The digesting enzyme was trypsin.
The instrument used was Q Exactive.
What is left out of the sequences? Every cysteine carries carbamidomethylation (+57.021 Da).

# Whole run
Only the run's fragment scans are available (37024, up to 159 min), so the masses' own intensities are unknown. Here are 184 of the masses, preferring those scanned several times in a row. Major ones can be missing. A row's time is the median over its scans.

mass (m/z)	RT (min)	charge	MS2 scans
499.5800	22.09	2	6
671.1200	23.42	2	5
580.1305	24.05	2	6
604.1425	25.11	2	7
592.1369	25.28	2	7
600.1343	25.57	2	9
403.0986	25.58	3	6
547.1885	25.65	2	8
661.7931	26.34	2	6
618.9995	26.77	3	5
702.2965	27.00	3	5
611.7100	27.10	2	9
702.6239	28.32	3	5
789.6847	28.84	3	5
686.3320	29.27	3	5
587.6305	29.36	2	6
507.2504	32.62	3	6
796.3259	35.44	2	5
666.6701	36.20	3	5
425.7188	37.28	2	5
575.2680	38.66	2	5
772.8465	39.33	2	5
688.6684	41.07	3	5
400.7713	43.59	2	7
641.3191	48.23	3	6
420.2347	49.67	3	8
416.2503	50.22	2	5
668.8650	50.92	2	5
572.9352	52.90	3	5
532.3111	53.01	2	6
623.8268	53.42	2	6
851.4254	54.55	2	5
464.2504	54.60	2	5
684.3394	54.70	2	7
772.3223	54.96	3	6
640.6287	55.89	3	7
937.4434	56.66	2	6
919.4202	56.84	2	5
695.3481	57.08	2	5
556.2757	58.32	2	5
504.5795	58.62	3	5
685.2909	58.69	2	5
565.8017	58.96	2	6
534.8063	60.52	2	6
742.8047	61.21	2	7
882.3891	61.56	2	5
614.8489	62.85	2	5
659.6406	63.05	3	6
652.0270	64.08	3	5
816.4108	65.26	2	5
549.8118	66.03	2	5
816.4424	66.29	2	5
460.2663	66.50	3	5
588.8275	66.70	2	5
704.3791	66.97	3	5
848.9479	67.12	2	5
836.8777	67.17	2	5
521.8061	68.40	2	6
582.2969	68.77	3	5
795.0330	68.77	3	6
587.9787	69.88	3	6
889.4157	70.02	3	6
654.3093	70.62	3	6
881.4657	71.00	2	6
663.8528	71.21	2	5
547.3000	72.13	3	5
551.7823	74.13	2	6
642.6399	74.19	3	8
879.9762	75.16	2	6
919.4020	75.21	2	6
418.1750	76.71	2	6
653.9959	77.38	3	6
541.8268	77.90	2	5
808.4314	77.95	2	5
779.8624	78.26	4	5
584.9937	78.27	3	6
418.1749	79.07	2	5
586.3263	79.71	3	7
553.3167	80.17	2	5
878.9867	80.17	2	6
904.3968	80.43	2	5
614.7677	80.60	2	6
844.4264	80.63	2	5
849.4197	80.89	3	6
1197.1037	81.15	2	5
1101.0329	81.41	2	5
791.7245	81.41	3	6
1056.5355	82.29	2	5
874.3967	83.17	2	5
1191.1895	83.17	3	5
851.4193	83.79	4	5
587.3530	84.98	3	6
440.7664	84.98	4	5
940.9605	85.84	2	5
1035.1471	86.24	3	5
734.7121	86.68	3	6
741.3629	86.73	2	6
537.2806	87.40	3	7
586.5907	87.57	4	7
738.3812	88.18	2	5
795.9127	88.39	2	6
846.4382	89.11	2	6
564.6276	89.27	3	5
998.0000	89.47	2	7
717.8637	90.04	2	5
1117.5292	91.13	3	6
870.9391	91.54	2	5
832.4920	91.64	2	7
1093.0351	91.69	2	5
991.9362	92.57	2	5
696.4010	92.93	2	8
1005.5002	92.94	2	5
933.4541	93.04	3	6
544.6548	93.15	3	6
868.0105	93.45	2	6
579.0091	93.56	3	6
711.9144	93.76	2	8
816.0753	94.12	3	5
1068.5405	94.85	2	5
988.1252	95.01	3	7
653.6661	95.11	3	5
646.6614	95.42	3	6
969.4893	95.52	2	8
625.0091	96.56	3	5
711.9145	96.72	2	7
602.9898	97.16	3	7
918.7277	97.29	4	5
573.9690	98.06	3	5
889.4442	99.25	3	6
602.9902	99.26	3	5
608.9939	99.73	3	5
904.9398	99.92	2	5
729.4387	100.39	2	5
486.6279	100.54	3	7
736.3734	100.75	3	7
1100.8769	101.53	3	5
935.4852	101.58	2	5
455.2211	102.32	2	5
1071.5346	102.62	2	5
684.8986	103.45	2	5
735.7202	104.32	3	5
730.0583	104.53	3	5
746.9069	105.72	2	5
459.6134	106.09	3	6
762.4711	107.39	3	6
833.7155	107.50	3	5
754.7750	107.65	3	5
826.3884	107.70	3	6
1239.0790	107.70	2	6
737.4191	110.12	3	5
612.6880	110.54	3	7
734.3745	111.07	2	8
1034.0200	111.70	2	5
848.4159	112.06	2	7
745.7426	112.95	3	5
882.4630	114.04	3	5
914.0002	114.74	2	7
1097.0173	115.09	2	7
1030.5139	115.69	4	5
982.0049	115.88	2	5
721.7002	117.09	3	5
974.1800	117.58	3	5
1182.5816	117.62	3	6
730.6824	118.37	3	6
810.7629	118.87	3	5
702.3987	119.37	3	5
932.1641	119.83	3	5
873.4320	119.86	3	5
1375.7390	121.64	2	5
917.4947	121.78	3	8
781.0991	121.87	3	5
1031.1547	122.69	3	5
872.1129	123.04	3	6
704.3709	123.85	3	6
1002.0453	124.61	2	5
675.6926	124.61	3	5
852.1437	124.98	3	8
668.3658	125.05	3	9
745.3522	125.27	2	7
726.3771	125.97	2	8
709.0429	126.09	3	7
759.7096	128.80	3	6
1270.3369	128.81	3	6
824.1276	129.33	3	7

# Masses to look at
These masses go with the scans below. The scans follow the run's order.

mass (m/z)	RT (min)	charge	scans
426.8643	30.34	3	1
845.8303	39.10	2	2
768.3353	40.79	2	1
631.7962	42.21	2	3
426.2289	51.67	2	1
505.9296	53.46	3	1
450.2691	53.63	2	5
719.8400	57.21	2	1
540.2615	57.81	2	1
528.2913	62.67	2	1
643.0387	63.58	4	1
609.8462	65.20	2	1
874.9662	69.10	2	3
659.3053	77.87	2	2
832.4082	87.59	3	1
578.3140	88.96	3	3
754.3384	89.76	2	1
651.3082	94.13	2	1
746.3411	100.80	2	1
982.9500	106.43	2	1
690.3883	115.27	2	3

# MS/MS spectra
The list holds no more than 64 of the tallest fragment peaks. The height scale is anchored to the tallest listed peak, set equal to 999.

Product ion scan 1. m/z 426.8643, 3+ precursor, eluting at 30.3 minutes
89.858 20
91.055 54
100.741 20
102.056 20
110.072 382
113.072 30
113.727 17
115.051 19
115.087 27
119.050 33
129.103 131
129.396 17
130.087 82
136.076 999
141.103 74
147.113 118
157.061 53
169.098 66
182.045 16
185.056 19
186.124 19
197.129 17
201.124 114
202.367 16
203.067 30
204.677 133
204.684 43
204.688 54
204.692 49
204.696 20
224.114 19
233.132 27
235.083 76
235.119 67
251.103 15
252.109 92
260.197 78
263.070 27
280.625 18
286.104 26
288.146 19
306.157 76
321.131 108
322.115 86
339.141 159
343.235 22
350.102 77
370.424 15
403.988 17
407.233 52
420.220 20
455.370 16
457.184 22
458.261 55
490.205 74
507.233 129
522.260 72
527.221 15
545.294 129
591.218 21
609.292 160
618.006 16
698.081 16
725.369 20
Assigned peaks:
y1	147.113
y2	260.197
y3	407.233
y4	522.260
y5	609.292
b3	339.141
b5	507.233
y1-H2O	129.103
y1-NH3	130.087
y3-CH4SO	343.235
y4-CH4SO	458.261
y5-CH4SO	545.294
b2-NH3	185.056
b3-H2O	321.131
b3-NH3	322.115
b5-NH3	490.205
internal PA-CO	141.103
internal PA	169.098
internal SD	203.067
internal NH-CO	224.114
internal HP	235.119
internal YS	251.103
internal NH	252.109
internal DM[Oxidation]	263.070
internal HPA	306.157
internal SDM[Oxidation]	350.102
H immonium	110.072
Y immonium	136.076
Peptide: SNHPAYSDM[Oxidation]IK - 0.99

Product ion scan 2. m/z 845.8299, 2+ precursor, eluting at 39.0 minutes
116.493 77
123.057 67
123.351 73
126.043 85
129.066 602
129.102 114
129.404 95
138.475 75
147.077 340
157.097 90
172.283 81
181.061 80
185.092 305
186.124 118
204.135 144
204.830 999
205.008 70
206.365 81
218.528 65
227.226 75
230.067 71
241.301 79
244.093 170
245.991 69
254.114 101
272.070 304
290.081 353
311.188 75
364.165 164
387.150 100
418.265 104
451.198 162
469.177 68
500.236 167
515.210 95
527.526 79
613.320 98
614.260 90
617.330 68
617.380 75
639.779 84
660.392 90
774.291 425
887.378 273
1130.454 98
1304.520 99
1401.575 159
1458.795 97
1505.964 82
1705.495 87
Assigned peaks:
y2	204.135
y3	364.165
y4	451.198
y5	614.260
y6	774.291
y7	887.378
y9	1130.454
y11	1304.520
y12	1401.575
b2	290.081
y1-H2O	129.102
y2-H2O	186.124
b2-H2O	272.070
internal PSSD	387.150
internal PSSDQ	515.210
Peptide: ECPSSDQICYSCGK - 0.99

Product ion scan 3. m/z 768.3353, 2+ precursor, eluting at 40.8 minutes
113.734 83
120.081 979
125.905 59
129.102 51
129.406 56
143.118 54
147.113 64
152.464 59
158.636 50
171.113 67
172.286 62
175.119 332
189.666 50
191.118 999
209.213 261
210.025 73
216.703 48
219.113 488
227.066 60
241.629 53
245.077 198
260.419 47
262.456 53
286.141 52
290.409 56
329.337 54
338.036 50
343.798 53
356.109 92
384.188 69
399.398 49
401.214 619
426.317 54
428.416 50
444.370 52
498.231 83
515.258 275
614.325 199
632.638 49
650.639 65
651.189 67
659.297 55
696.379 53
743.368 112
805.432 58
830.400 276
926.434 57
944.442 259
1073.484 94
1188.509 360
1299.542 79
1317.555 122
Assigned peaks:
y1	175.119
y3	401.214
y4	515.258
y5	614.325
y6	743.368
y7	830.400
y8	944.442
y9	1073.484
y10	1188.509
y11	1317.555
b2	219.113
y3-NH3	384.188
y4-NH3	498.231
y8-H2O	926.434
y11-H2O	1299.542
a2	191.118
internal ED-H2O	227.066
internal ED	245.077
F immonium	120.081
Peptide: AFEDENSEVNPER - 0.99

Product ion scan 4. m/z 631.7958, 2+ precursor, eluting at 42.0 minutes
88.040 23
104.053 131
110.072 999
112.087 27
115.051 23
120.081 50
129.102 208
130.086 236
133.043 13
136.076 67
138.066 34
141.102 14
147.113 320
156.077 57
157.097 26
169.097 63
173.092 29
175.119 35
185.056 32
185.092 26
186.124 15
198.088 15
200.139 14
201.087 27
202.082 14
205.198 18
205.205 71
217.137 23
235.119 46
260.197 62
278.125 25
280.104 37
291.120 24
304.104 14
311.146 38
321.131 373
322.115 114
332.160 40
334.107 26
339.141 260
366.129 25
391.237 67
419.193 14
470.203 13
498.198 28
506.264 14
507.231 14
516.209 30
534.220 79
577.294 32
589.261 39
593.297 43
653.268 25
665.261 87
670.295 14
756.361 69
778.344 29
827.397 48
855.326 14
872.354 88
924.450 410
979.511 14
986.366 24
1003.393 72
Compared with scan 1, this peptide measures about 15.99 Da lighter. The peaks in common include that scan's b3, b5, y1 and y2. Moved by the same mass: that scan's y3 to 391.237, y4 to 506.264, y5 to 593.297.
Assigned peaks:
y1	147.113
y2	260.197
y3	391.237
y4	506.264
y5	593.297
y6	756.361
y7	827.397
y8	924.450
b2	202.082
b3	339.141
b5	507.231
b6	670.295
b8	872.354
b9	1003.393
y1-H2O	129.102
y1-NH3	130.086
b2-NH3	185.056
b3-H2O	321.131
b3-NH3	322.115
b6-NH3	653.268
b8-NH3	855.326
b9-NH3	986.366
a3	311.146
internal PA-CO	141.102
internal PA	169.097
internal HP	235.119
internal PAY	332.160
internal SDM	334.107
internal YSD	366.129
internal PAYS	419.193
internal PAYSD	534.220
internal PAYSDM	665.261
D immonium	88.040
M immonium	104.053
H immonium	110.072
Y immonium	136.076
Peptide: SNHPAYSDMIK - 0.99

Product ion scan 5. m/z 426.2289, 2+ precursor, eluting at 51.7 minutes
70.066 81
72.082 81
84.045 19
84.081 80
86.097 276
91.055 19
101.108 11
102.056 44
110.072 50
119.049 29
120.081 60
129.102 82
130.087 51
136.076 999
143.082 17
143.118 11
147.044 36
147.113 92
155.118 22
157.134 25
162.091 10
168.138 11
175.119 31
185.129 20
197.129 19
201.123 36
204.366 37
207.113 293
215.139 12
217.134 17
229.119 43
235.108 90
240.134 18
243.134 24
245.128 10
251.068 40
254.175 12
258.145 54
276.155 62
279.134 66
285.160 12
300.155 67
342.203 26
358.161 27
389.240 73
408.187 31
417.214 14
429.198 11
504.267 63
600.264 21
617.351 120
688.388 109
Assigned peaks:
y1	147.113
y2	276.155
y3	389.240
y4	504.267
y5	617.351
y6	688.388
b2	235.108
y1-H2O	129.102
y1-NH3	130.087
y2-H2O	258.145
a2	207.113
internal AL-CO	157.134
internal AL	185.129
internal LD-CO	201.123
internal LE-CO	215.139
internal LD	229.119
internal LE	243.134
internal ALD	300.155
internal LDL	342.203
internal DLE	358.161
E-H2O immonium	84.045
K-NH3 immonium	84.081
L/I immonium	86.097
K immonium	101.108
E immonium	102.056
Y immonium	136.076
Peptide: YALDLEK - 0.95

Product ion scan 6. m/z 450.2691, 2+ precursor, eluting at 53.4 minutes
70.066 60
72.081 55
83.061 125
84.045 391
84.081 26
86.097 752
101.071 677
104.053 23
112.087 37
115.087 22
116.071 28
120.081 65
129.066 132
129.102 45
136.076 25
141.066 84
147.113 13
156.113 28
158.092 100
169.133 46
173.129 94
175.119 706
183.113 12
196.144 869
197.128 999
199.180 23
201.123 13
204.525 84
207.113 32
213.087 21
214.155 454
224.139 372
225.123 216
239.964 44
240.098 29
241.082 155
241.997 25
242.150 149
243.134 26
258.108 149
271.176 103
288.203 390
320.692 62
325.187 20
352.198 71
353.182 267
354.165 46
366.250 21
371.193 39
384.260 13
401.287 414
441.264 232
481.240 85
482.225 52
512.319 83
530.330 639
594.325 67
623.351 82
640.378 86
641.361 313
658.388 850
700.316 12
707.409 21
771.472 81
Assigned peaks:
y1	175.119
y2	288.203
y3	401.287
y4	530.330
y5	658.388
y6	771.472
b2	242.150
y1-NH3	158.092
y2-NH3	271.176
y3-NH3	384.260
y4-H2O	512.319
y5-H2O	640.378
y5-NH3	641.361
y5-H2O^2	320.692
b2-H2O	224.139
b2-NH3	225.123
b3-H2O	352.198
b3-NH3	353.182
b4-H2O	481.240
b4-NH3	482.225
b5-H2O	594.325
b6-H2O	707.409
a1	101.071
a2	214.155
precursor-H2O^2	441.264
internal QE-H2O	240.098
internal EL	243.134
internal QE	258.108
internal LQE	371.193
E-H2O immonium	84.045
L/I immonium	86.097
R-NH3 immonium	112.087
Peptide: QLQELLR - 0.30 or QLQELIR - 0.30 or QIQELLR - 0.30 or QLEQLLR - 0.15

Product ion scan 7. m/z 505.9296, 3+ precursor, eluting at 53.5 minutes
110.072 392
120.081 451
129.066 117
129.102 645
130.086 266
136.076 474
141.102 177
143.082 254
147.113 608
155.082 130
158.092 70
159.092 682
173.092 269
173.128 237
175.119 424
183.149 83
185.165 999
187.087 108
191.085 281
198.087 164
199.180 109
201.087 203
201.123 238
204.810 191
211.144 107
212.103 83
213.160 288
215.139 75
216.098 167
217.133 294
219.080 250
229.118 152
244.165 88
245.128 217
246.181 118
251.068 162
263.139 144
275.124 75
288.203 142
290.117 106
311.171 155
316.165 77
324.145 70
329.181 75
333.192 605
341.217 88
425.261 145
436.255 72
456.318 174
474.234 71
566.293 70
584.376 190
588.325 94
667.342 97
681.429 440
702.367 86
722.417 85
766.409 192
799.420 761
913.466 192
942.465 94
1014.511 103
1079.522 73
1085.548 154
Assigned peaks:
y1	175.119
y3	425.261
y4	588.325
y5	702.367
y6	799.420
y7	913.466
y8	1014.511
y9	1085.548
b2	213.160
y1-NH3	158.092
a2	185.165
internal SMA	290.117
H immonium	110.072
Y immonium	136.076
Peptide: VLSMATNPNYLHR - 0.98

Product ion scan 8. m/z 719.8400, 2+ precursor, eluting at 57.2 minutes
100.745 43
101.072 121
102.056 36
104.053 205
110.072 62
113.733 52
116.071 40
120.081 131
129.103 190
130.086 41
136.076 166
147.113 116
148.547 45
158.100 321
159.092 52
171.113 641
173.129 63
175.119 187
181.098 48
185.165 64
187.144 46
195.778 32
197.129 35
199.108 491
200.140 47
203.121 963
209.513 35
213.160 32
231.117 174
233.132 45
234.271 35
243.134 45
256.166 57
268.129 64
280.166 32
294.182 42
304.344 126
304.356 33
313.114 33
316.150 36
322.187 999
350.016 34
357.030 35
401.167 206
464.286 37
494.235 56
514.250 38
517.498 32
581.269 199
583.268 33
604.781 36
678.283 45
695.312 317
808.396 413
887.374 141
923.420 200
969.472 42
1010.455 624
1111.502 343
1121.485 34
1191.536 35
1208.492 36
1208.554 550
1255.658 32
Assigned peaks:
y1	175.119
y2	322.187
y4	494.235
y5	581.269
y6	695.312
y7	808.396
y8	923.420
y9	1010.455
y10	1111.502
y11	1208.554
y11^2	604.781
b2	231.117
y6-NH3	678.283
y11-NH3	1191.536
a2	203.121
internal PT-CO	171.113
internal PT-H2O	181.098
internal VP	197.129
internal PT	199.108
internal SDL	316.150
internal PTSD	401.167
internal PTSDL	514.250
M immonium	104.053
F immonium	120.081
Peptide: MVPTSDLNSGDFR - 0.90

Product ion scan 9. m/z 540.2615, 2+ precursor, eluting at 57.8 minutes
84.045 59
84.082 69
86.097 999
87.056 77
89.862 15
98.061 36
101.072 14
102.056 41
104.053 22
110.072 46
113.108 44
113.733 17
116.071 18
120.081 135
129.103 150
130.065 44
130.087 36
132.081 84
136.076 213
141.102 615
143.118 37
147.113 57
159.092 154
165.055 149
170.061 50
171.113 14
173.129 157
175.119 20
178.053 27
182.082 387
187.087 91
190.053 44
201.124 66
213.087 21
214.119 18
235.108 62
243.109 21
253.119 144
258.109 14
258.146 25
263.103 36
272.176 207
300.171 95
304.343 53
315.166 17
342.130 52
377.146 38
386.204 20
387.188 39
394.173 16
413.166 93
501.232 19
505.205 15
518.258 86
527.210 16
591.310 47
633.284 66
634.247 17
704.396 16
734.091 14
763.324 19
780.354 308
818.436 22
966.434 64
Assigned peaks:
y1	147.113
y4	518.258
y5	633.284
y6	780.354
y7	966.434
b2	300.171
y1-H2O	129.103
y1-NH3	130.087
y2-H2O	258.146
y3-H2O	386.204
y3-NH3	387.188
y4-NH3	501.232
y6-NH3	763.324
a2	272.176
internal FD-CO	235.108
internal NQ	243.109
internal QE	258.109
internal FD	263.103
internal FDN	377.146
internal FDNQ	505.205
E-H2O immonium	84.045
K-NH3 immonium	84.082
L/I immonium	86.097
N immonium	87.056
Q immonium	101.072
E immonium	102.056
F immonium	120.081
W immonium	159.092
Peptide: IWFDNQEK - 0.99

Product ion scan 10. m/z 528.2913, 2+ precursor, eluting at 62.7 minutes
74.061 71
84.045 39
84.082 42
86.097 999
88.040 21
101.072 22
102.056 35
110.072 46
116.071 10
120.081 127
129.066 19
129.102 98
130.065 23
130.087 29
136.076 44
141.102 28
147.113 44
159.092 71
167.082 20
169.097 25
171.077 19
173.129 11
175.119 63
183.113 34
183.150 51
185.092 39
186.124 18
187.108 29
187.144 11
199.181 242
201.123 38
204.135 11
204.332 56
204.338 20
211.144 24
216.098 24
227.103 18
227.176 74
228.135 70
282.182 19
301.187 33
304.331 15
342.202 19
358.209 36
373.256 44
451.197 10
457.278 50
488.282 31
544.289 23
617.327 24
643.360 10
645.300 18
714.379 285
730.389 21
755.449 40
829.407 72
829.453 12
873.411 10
Assigned peaks:
y1	175.119
y3	373.256
y4	488.282
y5	617.327
y6	714.379
y7	829.407
b2	227.176
b3	342.202
a2	199.181
internal PE	227.103
E-H2O immonium	84.045
L/I immonium	86.097
D immonium	88.040
E immonium	102.056
Peptide: LLDPEDVVR - 0.99

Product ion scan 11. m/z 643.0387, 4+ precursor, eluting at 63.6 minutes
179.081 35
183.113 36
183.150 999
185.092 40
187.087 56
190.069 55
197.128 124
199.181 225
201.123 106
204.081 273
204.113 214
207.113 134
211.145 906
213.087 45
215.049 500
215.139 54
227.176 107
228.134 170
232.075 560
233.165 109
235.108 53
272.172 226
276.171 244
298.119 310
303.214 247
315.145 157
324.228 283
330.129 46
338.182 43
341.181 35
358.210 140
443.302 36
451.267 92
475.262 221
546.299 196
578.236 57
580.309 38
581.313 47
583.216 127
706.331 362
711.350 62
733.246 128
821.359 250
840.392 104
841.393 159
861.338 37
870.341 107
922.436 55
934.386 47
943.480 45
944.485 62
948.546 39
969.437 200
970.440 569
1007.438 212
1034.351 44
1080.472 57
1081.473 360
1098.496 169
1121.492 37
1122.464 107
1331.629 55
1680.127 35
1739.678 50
Assigned peaks:
y2	303.214
y4	475.262
y5	546.299
y6	706.331
y7	821.359
y8	1007.438
y9	1122.464
y15	1739.678
y15^2	870.341
y16^2	934.386
b2	232.075
y15-H2O^2	861.338
a2	204.081
internal PLI	324.228
internal KPD	341.181
Peptide: ACPLIFKPDGCSTDWDCAGDRK - 0.90

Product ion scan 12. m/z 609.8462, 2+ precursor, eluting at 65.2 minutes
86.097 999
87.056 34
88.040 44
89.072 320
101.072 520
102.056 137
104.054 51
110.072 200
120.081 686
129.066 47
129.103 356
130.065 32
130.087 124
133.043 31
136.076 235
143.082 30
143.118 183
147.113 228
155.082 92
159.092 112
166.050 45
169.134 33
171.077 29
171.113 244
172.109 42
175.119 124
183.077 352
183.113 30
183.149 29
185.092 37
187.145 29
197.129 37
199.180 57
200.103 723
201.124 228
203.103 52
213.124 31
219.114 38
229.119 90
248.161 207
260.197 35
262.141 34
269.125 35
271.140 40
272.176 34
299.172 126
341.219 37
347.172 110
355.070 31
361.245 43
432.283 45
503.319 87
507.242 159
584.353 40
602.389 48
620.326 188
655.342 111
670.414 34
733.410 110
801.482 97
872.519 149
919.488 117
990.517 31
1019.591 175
Assigned peaks:
y1	147.113
y2	260.197
y3	361.245
y4	432.283
y5	503.319
y6	602.389
y8	801.482
y9	872.519
y10	1019.591
b2	200.103
b3	347.172
y1-H2O	129.103
y1-NH3	130.087
b2-NH3	183.077
a2	172.109
internal AA	143.082
internal VA-CO	143.118
internal VA	171.113
internal FA	219.114
internal AAQ	271.140
internal AQV	299.172
L/I immonium	86.097
Q immonium	101.072
F immonium	120.081
Peptide: AQFAAQVAATLK - 0.99

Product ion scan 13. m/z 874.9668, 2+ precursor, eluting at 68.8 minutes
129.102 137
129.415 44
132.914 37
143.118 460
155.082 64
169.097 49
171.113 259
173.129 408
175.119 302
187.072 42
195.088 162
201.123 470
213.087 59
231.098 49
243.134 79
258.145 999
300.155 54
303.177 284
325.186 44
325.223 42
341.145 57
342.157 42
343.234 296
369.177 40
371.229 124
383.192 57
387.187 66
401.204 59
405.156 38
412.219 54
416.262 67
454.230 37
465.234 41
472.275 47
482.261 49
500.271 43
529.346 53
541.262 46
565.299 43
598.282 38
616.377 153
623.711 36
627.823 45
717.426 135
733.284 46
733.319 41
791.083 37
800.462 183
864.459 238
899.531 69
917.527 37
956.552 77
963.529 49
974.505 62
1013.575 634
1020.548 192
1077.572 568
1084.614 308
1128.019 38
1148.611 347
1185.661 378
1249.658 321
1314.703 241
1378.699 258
Assigned peaks:
y1	175.119
y2	303.177
y3	416.262
y4	529.346
y5	616.377
y6	717.426
y7	864.459
y8	963.529
y9	1020.548
y10	1077.572
y11	1148.611
y12	1249.658
y13	1378.699
b2	201.123
b3	258.145
b4	371.229
b5	500.271
y7-CH4SO	800.462
y8-CH4SO	899.531
y9-CH4SO	956.552
y10-CH4SO	1013.575
y11-CH4SO	1084.614
y12-CH4SO	1185.661
y13-CH4SO	1314.703
a2	173.129
a4	343.234
a5	472.275
internal LG-CO	143.118
internal LG	171.113
internal ET-H2O	213.087
internal ET	231.098
internal IE	243.134
internal GIE	300.155
internal GIET	401.204
Peptide: SLGIETAGGVM[Oxidation]TSLIQR - 0.99

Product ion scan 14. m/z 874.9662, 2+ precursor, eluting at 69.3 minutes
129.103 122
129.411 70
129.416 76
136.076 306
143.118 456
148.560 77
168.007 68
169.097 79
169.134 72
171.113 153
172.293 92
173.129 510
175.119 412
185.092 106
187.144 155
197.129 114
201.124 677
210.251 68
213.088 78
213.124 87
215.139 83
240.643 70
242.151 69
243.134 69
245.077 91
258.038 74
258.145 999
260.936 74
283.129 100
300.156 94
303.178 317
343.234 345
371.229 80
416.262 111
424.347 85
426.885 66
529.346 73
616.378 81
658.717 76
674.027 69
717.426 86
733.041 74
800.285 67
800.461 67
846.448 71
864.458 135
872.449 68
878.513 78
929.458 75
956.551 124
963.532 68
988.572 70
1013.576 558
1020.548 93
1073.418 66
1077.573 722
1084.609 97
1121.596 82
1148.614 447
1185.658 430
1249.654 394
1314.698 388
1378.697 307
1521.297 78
The same precursor as scan 13. Shared peaks include that scan's y6, y7, y8, y9, y10, y11, y12 and y13.
Assigned peaks:
y1	175.119
y2	303.178
y3	416.262
y4	529.346
y5	616.378
y6	717.426
y7	864.458
y8	963.532
y9	1020.548
y10	1077.573
y11	1148.614
y12	1249.654
y13	1378.697
b2	201.124
b3	258.145
b4	371.229
y7-CH4SO	800.461
y7-H2O	846.448
y9-CH4SO	956.551
y10-CH4SO	1013.576
y11-CH4SO	1084.609
y12-CH4SO	1185.658
y13-CH4SO	1314.698
a2	173.129
a4	343.234
internal LG-CO	143.118
internal LG	171.113
internal IE-CO	215.139
internal IQ	242.151
internal IE	243.134
internal GIE	300.156
Peptide: SLGIETAGGVM[Oxidation]TSLIQR - 0.99

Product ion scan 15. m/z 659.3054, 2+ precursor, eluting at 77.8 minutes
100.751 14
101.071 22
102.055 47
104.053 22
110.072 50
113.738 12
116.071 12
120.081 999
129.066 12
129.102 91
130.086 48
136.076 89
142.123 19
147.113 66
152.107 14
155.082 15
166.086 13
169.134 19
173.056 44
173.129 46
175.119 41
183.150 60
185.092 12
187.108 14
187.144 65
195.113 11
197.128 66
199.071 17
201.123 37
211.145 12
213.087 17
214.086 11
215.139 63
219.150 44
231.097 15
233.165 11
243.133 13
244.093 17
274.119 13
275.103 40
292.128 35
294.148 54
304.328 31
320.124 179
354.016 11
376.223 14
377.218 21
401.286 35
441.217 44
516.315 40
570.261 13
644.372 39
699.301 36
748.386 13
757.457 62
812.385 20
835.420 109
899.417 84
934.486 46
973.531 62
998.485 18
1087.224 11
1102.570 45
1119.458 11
Assigned peaks:
y1	147.113
y2	294.148
y3	441.217
y4	570.261
y5	699.301
y6	812.385
y7	899.417
y8	998.485
b2	173.056
b3	320.124
y1-H2O	129.102
y1-NH3	130.086
y3-CH4SO	377.218
y6-CH4SO	748.386
y7-CH4SO	835.420
y8-CH4SO	934.486
a3	292.128
internal SL-CO	173.129
internal VS	187.108
internal SL	201.123
internal LE-CO	215.139
internal LE	243.133
E immonium	102.055
M immonium	104.053
F immonium	120.081
Peptide: DGFVSLEEFM[Oxidation]K - 0.99

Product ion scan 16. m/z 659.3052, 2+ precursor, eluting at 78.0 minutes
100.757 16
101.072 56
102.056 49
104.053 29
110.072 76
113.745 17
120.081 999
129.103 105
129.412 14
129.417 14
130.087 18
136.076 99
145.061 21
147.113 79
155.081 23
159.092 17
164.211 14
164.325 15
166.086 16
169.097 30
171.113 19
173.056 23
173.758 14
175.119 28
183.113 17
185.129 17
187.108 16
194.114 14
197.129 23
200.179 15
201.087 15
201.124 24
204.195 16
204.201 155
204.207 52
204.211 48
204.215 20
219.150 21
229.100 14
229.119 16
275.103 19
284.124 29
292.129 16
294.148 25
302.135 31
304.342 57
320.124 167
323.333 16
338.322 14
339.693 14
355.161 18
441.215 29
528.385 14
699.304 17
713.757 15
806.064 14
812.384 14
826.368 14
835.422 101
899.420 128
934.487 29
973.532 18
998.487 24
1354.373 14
The same precursor as scan 15 and at about the same time. The peaks in common include scan 15's b3, y1, y2, y3, y5, y6, y7 and y8.
Assigned peaks:
y1	147.113
y2	294.148
y3	441.215
y5	699.304
y6	812.384
y7	899.420
y8	998.487
b2	173.056
b3	320.124
y1-H2O	129.103
y1-NH3	130.087
y7-CH4SO	835.422
y8-CH4SO	934.487
a2	145.061
a3	292.129
internal VS-H2O	169.097
internal SL-H2O	183.113
internal VS	187.108
internal SL	201.124
E immonium	102.056
M immonium	104.053
F immonium	120.081
Peptide: DGFVSLEEFM[Oxidation]K - 0.99

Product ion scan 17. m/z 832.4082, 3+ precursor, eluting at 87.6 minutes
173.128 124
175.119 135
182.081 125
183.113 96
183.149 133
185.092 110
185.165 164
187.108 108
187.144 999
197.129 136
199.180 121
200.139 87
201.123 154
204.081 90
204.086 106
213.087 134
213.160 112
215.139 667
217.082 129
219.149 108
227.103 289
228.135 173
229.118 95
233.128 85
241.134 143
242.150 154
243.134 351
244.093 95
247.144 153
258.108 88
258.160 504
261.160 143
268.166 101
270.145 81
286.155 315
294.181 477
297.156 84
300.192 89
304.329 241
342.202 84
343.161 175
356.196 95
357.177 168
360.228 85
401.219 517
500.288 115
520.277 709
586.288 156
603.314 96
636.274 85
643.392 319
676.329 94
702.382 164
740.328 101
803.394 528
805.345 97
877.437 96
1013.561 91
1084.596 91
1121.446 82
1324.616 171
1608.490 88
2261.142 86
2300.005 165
Assigned peaks:
y2	294.181
y4	520.277
y7	803.394
y12	1324.616
b2	215.139
b3	401.219
b4	500.288
b2-H2O	197.129
a2	187.144
internal VLE	342.202
Peptide: TLWVLEISDNPGTHEPGEPEFK - 0.90

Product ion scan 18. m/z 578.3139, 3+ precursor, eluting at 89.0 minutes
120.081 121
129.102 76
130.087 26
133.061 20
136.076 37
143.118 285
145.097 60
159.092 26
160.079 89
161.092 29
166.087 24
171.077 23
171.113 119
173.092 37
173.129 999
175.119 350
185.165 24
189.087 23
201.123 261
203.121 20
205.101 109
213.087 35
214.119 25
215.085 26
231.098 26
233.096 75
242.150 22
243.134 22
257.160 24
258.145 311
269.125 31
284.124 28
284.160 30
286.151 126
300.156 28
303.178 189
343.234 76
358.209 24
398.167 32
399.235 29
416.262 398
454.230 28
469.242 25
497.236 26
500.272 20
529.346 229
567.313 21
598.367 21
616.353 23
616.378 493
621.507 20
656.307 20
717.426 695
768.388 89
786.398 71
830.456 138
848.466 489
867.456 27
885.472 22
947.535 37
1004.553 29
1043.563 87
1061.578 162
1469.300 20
Compared with scan 14, this peptide measures about 16.00 Da lighter. Recurring here: scan 14's b2, b3, y1, y2, y3, y4, y5 and y6. Moved by the same mass: scan 14's y7 to 848.466, y8 to 947.535, y9 to 1004.553, y10 to 1061.578.
Assigned peaks:
y1	175.119
y2	303.178
y3	416.262
y4	529.346
y5	616.378
y6	717.426
y7	848.466
y8	947.535
y9	1004.553
y10	1061.578
b2	201.123
b3	258.145
b5	500.272
b9	786.398
b10	885.472
y2-NH3	286.151
y3-NH3	399.235
y5-H2O	598.367
y7-H2O	830.456
y10-H2O	1043.563
b9-H2O	768.388
b10-H2O	867.456
a2	173.129
internal LG-CO	143.118
internal TA-CO	145.097
internal TS-CO	161.092
internal TS-H2O	171.077
internal LG	171.113
internal TA	173.092
internal TS	189.087
internal MT-CO	205.101
internal ET-H2O	213.087
internal GGV	214.119
internal MT-H2O	215.085
internal ET	231.098
internal MT	233.096
internal IQ	242.150
internal IE	243.134
internal GIE	300.156
Peptide: SLGIETAGGVMTSLIQR - 0.99

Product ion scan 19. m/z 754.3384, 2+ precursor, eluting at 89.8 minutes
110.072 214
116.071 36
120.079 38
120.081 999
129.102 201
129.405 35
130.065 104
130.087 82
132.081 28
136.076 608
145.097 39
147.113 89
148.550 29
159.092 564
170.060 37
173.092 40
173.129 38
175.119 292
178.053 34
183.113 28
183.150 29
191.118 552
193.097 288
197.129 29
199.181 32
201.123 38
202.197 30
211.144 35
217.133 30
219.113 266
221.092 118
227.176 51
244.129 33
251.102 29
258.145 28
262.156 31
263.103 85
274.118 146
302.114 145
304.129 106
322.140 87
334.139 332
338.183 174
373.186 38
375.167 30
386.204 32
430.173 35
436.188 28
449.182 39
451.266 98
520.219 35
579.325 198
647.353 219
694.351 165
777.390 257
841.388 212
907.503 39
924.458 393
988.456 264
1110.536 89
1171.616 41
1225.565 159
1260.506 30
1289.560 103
Assigned peaks:
y1	175.119
y2	338.183
y3	451.266
y4	579.325
y5	694.351
y6	841.388
y7	988.456
y9	1289.560
b2	219.113
b3	334.139
b4	520.219
y6-CH4SO	777.390
y7-CH4SO	924.458
y8-CH4SO	1110.536
y9-CH4SO	1225.565
a2	191.118
internal FD	263.103
internal DW-CO	274.118
internal DW	302.114
internal FDW	449.182
F immonium	120.081
Y immonium	136.076
W immonium	159.092
Peptide: AFDWFM[Oxidation]DQLYR - 0.99

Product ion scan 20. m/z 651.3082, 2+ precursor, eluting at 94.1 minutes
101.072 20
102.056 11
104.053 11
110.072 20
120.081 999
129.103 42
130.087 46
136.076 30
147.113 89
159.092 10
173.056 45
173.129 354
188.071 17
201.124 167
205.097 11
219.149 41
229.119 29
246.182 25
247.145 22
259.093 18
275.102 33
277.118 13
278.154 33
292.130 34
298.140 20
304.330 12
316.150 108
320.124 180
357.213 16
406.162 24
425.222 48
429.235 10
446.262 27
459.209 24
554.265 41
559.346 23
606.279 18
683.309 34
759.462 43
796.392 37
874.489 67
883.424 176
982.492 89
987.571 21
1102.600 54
Compared with scan 16, the neutral mass is about 15.99 Da lighter. Shared peaks include that scan's b2, b3 and y1. Shifted by that mass: scan 16's y2 to 278.154, y3 to 425.222, y5 to 683.309, y6 to 796.392, y7 to 883.424.
Assigned peaks:
y1	147.113
y2	278.154
y3	425.222
y4	554.265
y5	683.309
y6	796.392
y7	883.424
y8	982.492
b2	173.056
b3	320.124
y1-H2O	129.103
y1-NH3	130.087
a3	292.130
internal GF	205.097
internal FV-CO	219.149
internal FV	247.145
internal EE	259.093
internal EF	277.118
internal EEF	406.162
internal SLEE	459.209
E immonium	102.056
M immonium	104.053
F immonium	120.081
Peptide: DGFVSLEEFMK - 0.99
Probable second peptide in the scan: SLDLDSIIAEVK, charge 2, m/z 651.86; its peaks: b2 201.124, y2 246.182, b3 316.150, b4 429.235, y4 446.262, y5 559.346, y7 759.462, y8 874.489, y9 987.571, y10 1102.600

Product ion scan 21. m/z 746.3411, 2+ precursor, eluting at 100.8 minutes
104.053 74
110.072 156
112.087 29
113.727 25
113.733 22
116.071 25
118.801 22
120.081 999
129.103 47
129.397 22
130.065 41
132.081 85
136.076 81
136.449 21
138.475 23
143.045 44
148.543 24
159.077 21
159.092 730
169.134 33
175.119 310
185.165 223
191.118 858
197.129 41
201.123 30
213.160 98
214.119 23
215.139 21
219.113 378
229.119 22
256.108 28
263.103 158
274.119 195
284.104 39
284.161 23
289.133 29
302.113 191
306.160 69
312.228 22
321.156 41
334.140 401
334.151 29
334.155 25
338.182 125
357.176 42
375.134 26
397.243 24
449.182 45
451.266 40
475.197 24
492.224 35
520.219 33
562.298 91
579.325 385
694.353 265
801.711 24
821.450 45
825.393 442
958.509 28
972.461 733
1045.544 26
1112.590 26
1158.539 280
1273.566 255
Relative to scan 19, the neutral mass is about 15.99 Da lighter. Recurring here: that scan's b2, b3, b4, y1, y2, y3, y4 and y5. Moved by the same mass: that scan's y6 to 825.393, y7 to 972.461, y9 to 1273.566.
Assigned peaks:
y1	175.119
y2	338.182
y3	451.266
y4	579.325
y5	694.353
y6	825.393
y7	972.461
y8	1158.539
y9	1273.566
b2	219.113
b3	334.140
b4	520.219
y2-NH3	321.156
y4-NH3	562.298
a2	191.118
a4	492.224
internal FD	263.103
internal DW-CO	274.119
internal DW	302.113
internal WF-CO	306.160
internal WF	334.155
internal DQL	357.176
internal MDQ	375.134
internal FDW	449.182
M immonium	104.053
R-NH3 immonium	112.087
F immonium	120.081
Y immonium	136.076
W immonium	159.092
Peptide: AFDWFMDQLYR - 0.99

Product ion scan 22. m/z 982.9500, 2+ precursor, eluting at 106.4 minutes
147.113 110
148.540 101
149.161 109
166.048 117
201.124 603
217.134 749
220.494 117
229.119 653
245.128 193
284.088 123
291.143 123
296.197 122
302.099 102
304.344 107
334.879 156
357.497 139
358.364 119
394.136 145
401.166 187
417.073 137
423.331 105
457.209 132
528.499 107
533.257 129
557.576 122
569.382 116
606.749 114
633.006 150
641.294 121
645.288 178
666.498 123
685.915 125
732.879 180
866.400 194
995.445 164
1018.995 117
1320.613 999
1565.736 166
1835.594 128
Assigned peaks:
y1	147.113
y5	533.257
y7	866.400
y8	995.445
y11	1320.613
b2	229.119
b4	401.166
b6	645.288
a2	201.124
internal PF-CO	217.134
internal PF	245.128
internal EGD-H2O	284.088
internal EGD	302.099
internal DPFP	457.209
internal PDIEW	641.294
Peptide: VEGDPFPDIEWFVDGDK - 0.90

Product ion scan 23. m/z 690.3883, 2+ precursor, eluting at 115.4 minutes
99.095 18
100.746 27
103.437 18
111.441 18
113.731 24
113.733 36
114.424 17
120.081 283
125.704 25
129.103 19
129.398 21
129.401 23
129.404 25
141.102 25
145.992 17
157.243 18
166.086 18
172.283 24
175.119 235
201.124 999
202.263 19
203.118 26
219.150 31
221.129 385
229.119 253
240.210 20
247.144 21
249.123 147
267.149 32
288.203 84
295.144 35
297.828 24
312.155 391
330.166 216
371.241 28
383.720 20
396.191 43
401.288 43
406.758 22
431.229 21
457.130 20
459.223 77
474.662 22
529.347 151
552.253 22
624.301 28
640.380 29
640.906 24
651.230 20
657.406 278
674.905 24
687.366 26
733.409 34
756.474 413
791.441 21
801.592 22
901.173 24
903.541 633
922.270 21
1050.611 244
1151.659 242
Assigned peaks:
y1	175.119
y2	288.203
y3	401.288
y4	529.347
y5	657.406
y6	756.474
y7	903.541
y8	1050.611
y9	1151.659
b2	229.119
b3	330.166
b5	624.301
y5-NH3	640.380
b3-H2O	312.155
b4-H2O	459.223
a2	201.124
internal FV-CO	219.150
internal TF-CO	221.129
internal FV	247.144
internal TF	249.123
internal FF-CO	267.149
internal FF	295.144
internal TFF	396.191
F immonium	120.081
Peptide: DITFFVQQLLR - 0.99

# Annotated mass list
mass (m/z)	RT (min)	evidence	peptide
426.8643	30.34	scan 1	SNHPAYSDM[Oxidation]IK
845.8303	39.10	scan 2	ECPSSDQICYSCGK
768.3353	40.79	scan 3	AFEDENSEVNPER
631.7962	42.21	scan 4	SNHPAYSDMIK
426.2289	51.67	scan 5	YALDLEK
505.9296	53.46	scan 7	VLSMATNPNYLHR
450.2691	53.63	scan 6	QLQELLR (I or L uncertain)
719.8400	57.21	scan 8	MVPTSDLNSGDFR
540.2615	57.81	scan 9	IWFDNQEK
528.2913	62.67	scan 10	LLDPEDVVR
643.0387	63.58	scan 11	ACPLIFKPDGCSTDWDCAGDRK
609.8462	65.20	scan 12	AQFAAQVAATLK
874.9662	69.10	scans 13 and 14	SLGIETAGGVM[Oxidation]TSLIQR
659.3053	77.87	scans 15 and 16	DGFVSLEEFM[Oxidation]K
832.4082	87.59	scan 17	TLWVLEISDNPGTHEPGEPEFK
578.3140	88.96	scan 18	SLGIETAGGVMTSLIQR
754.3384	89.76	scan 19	AFDWFM[Oxidation]DQLYR
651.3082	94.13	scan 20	DGFVSLEEFMK
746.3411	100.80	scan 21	AFDWFMDQLYR
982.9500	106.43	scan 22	VEGDPFPDIEWFVDGDK
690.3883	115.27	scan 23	DITFFVQQLLR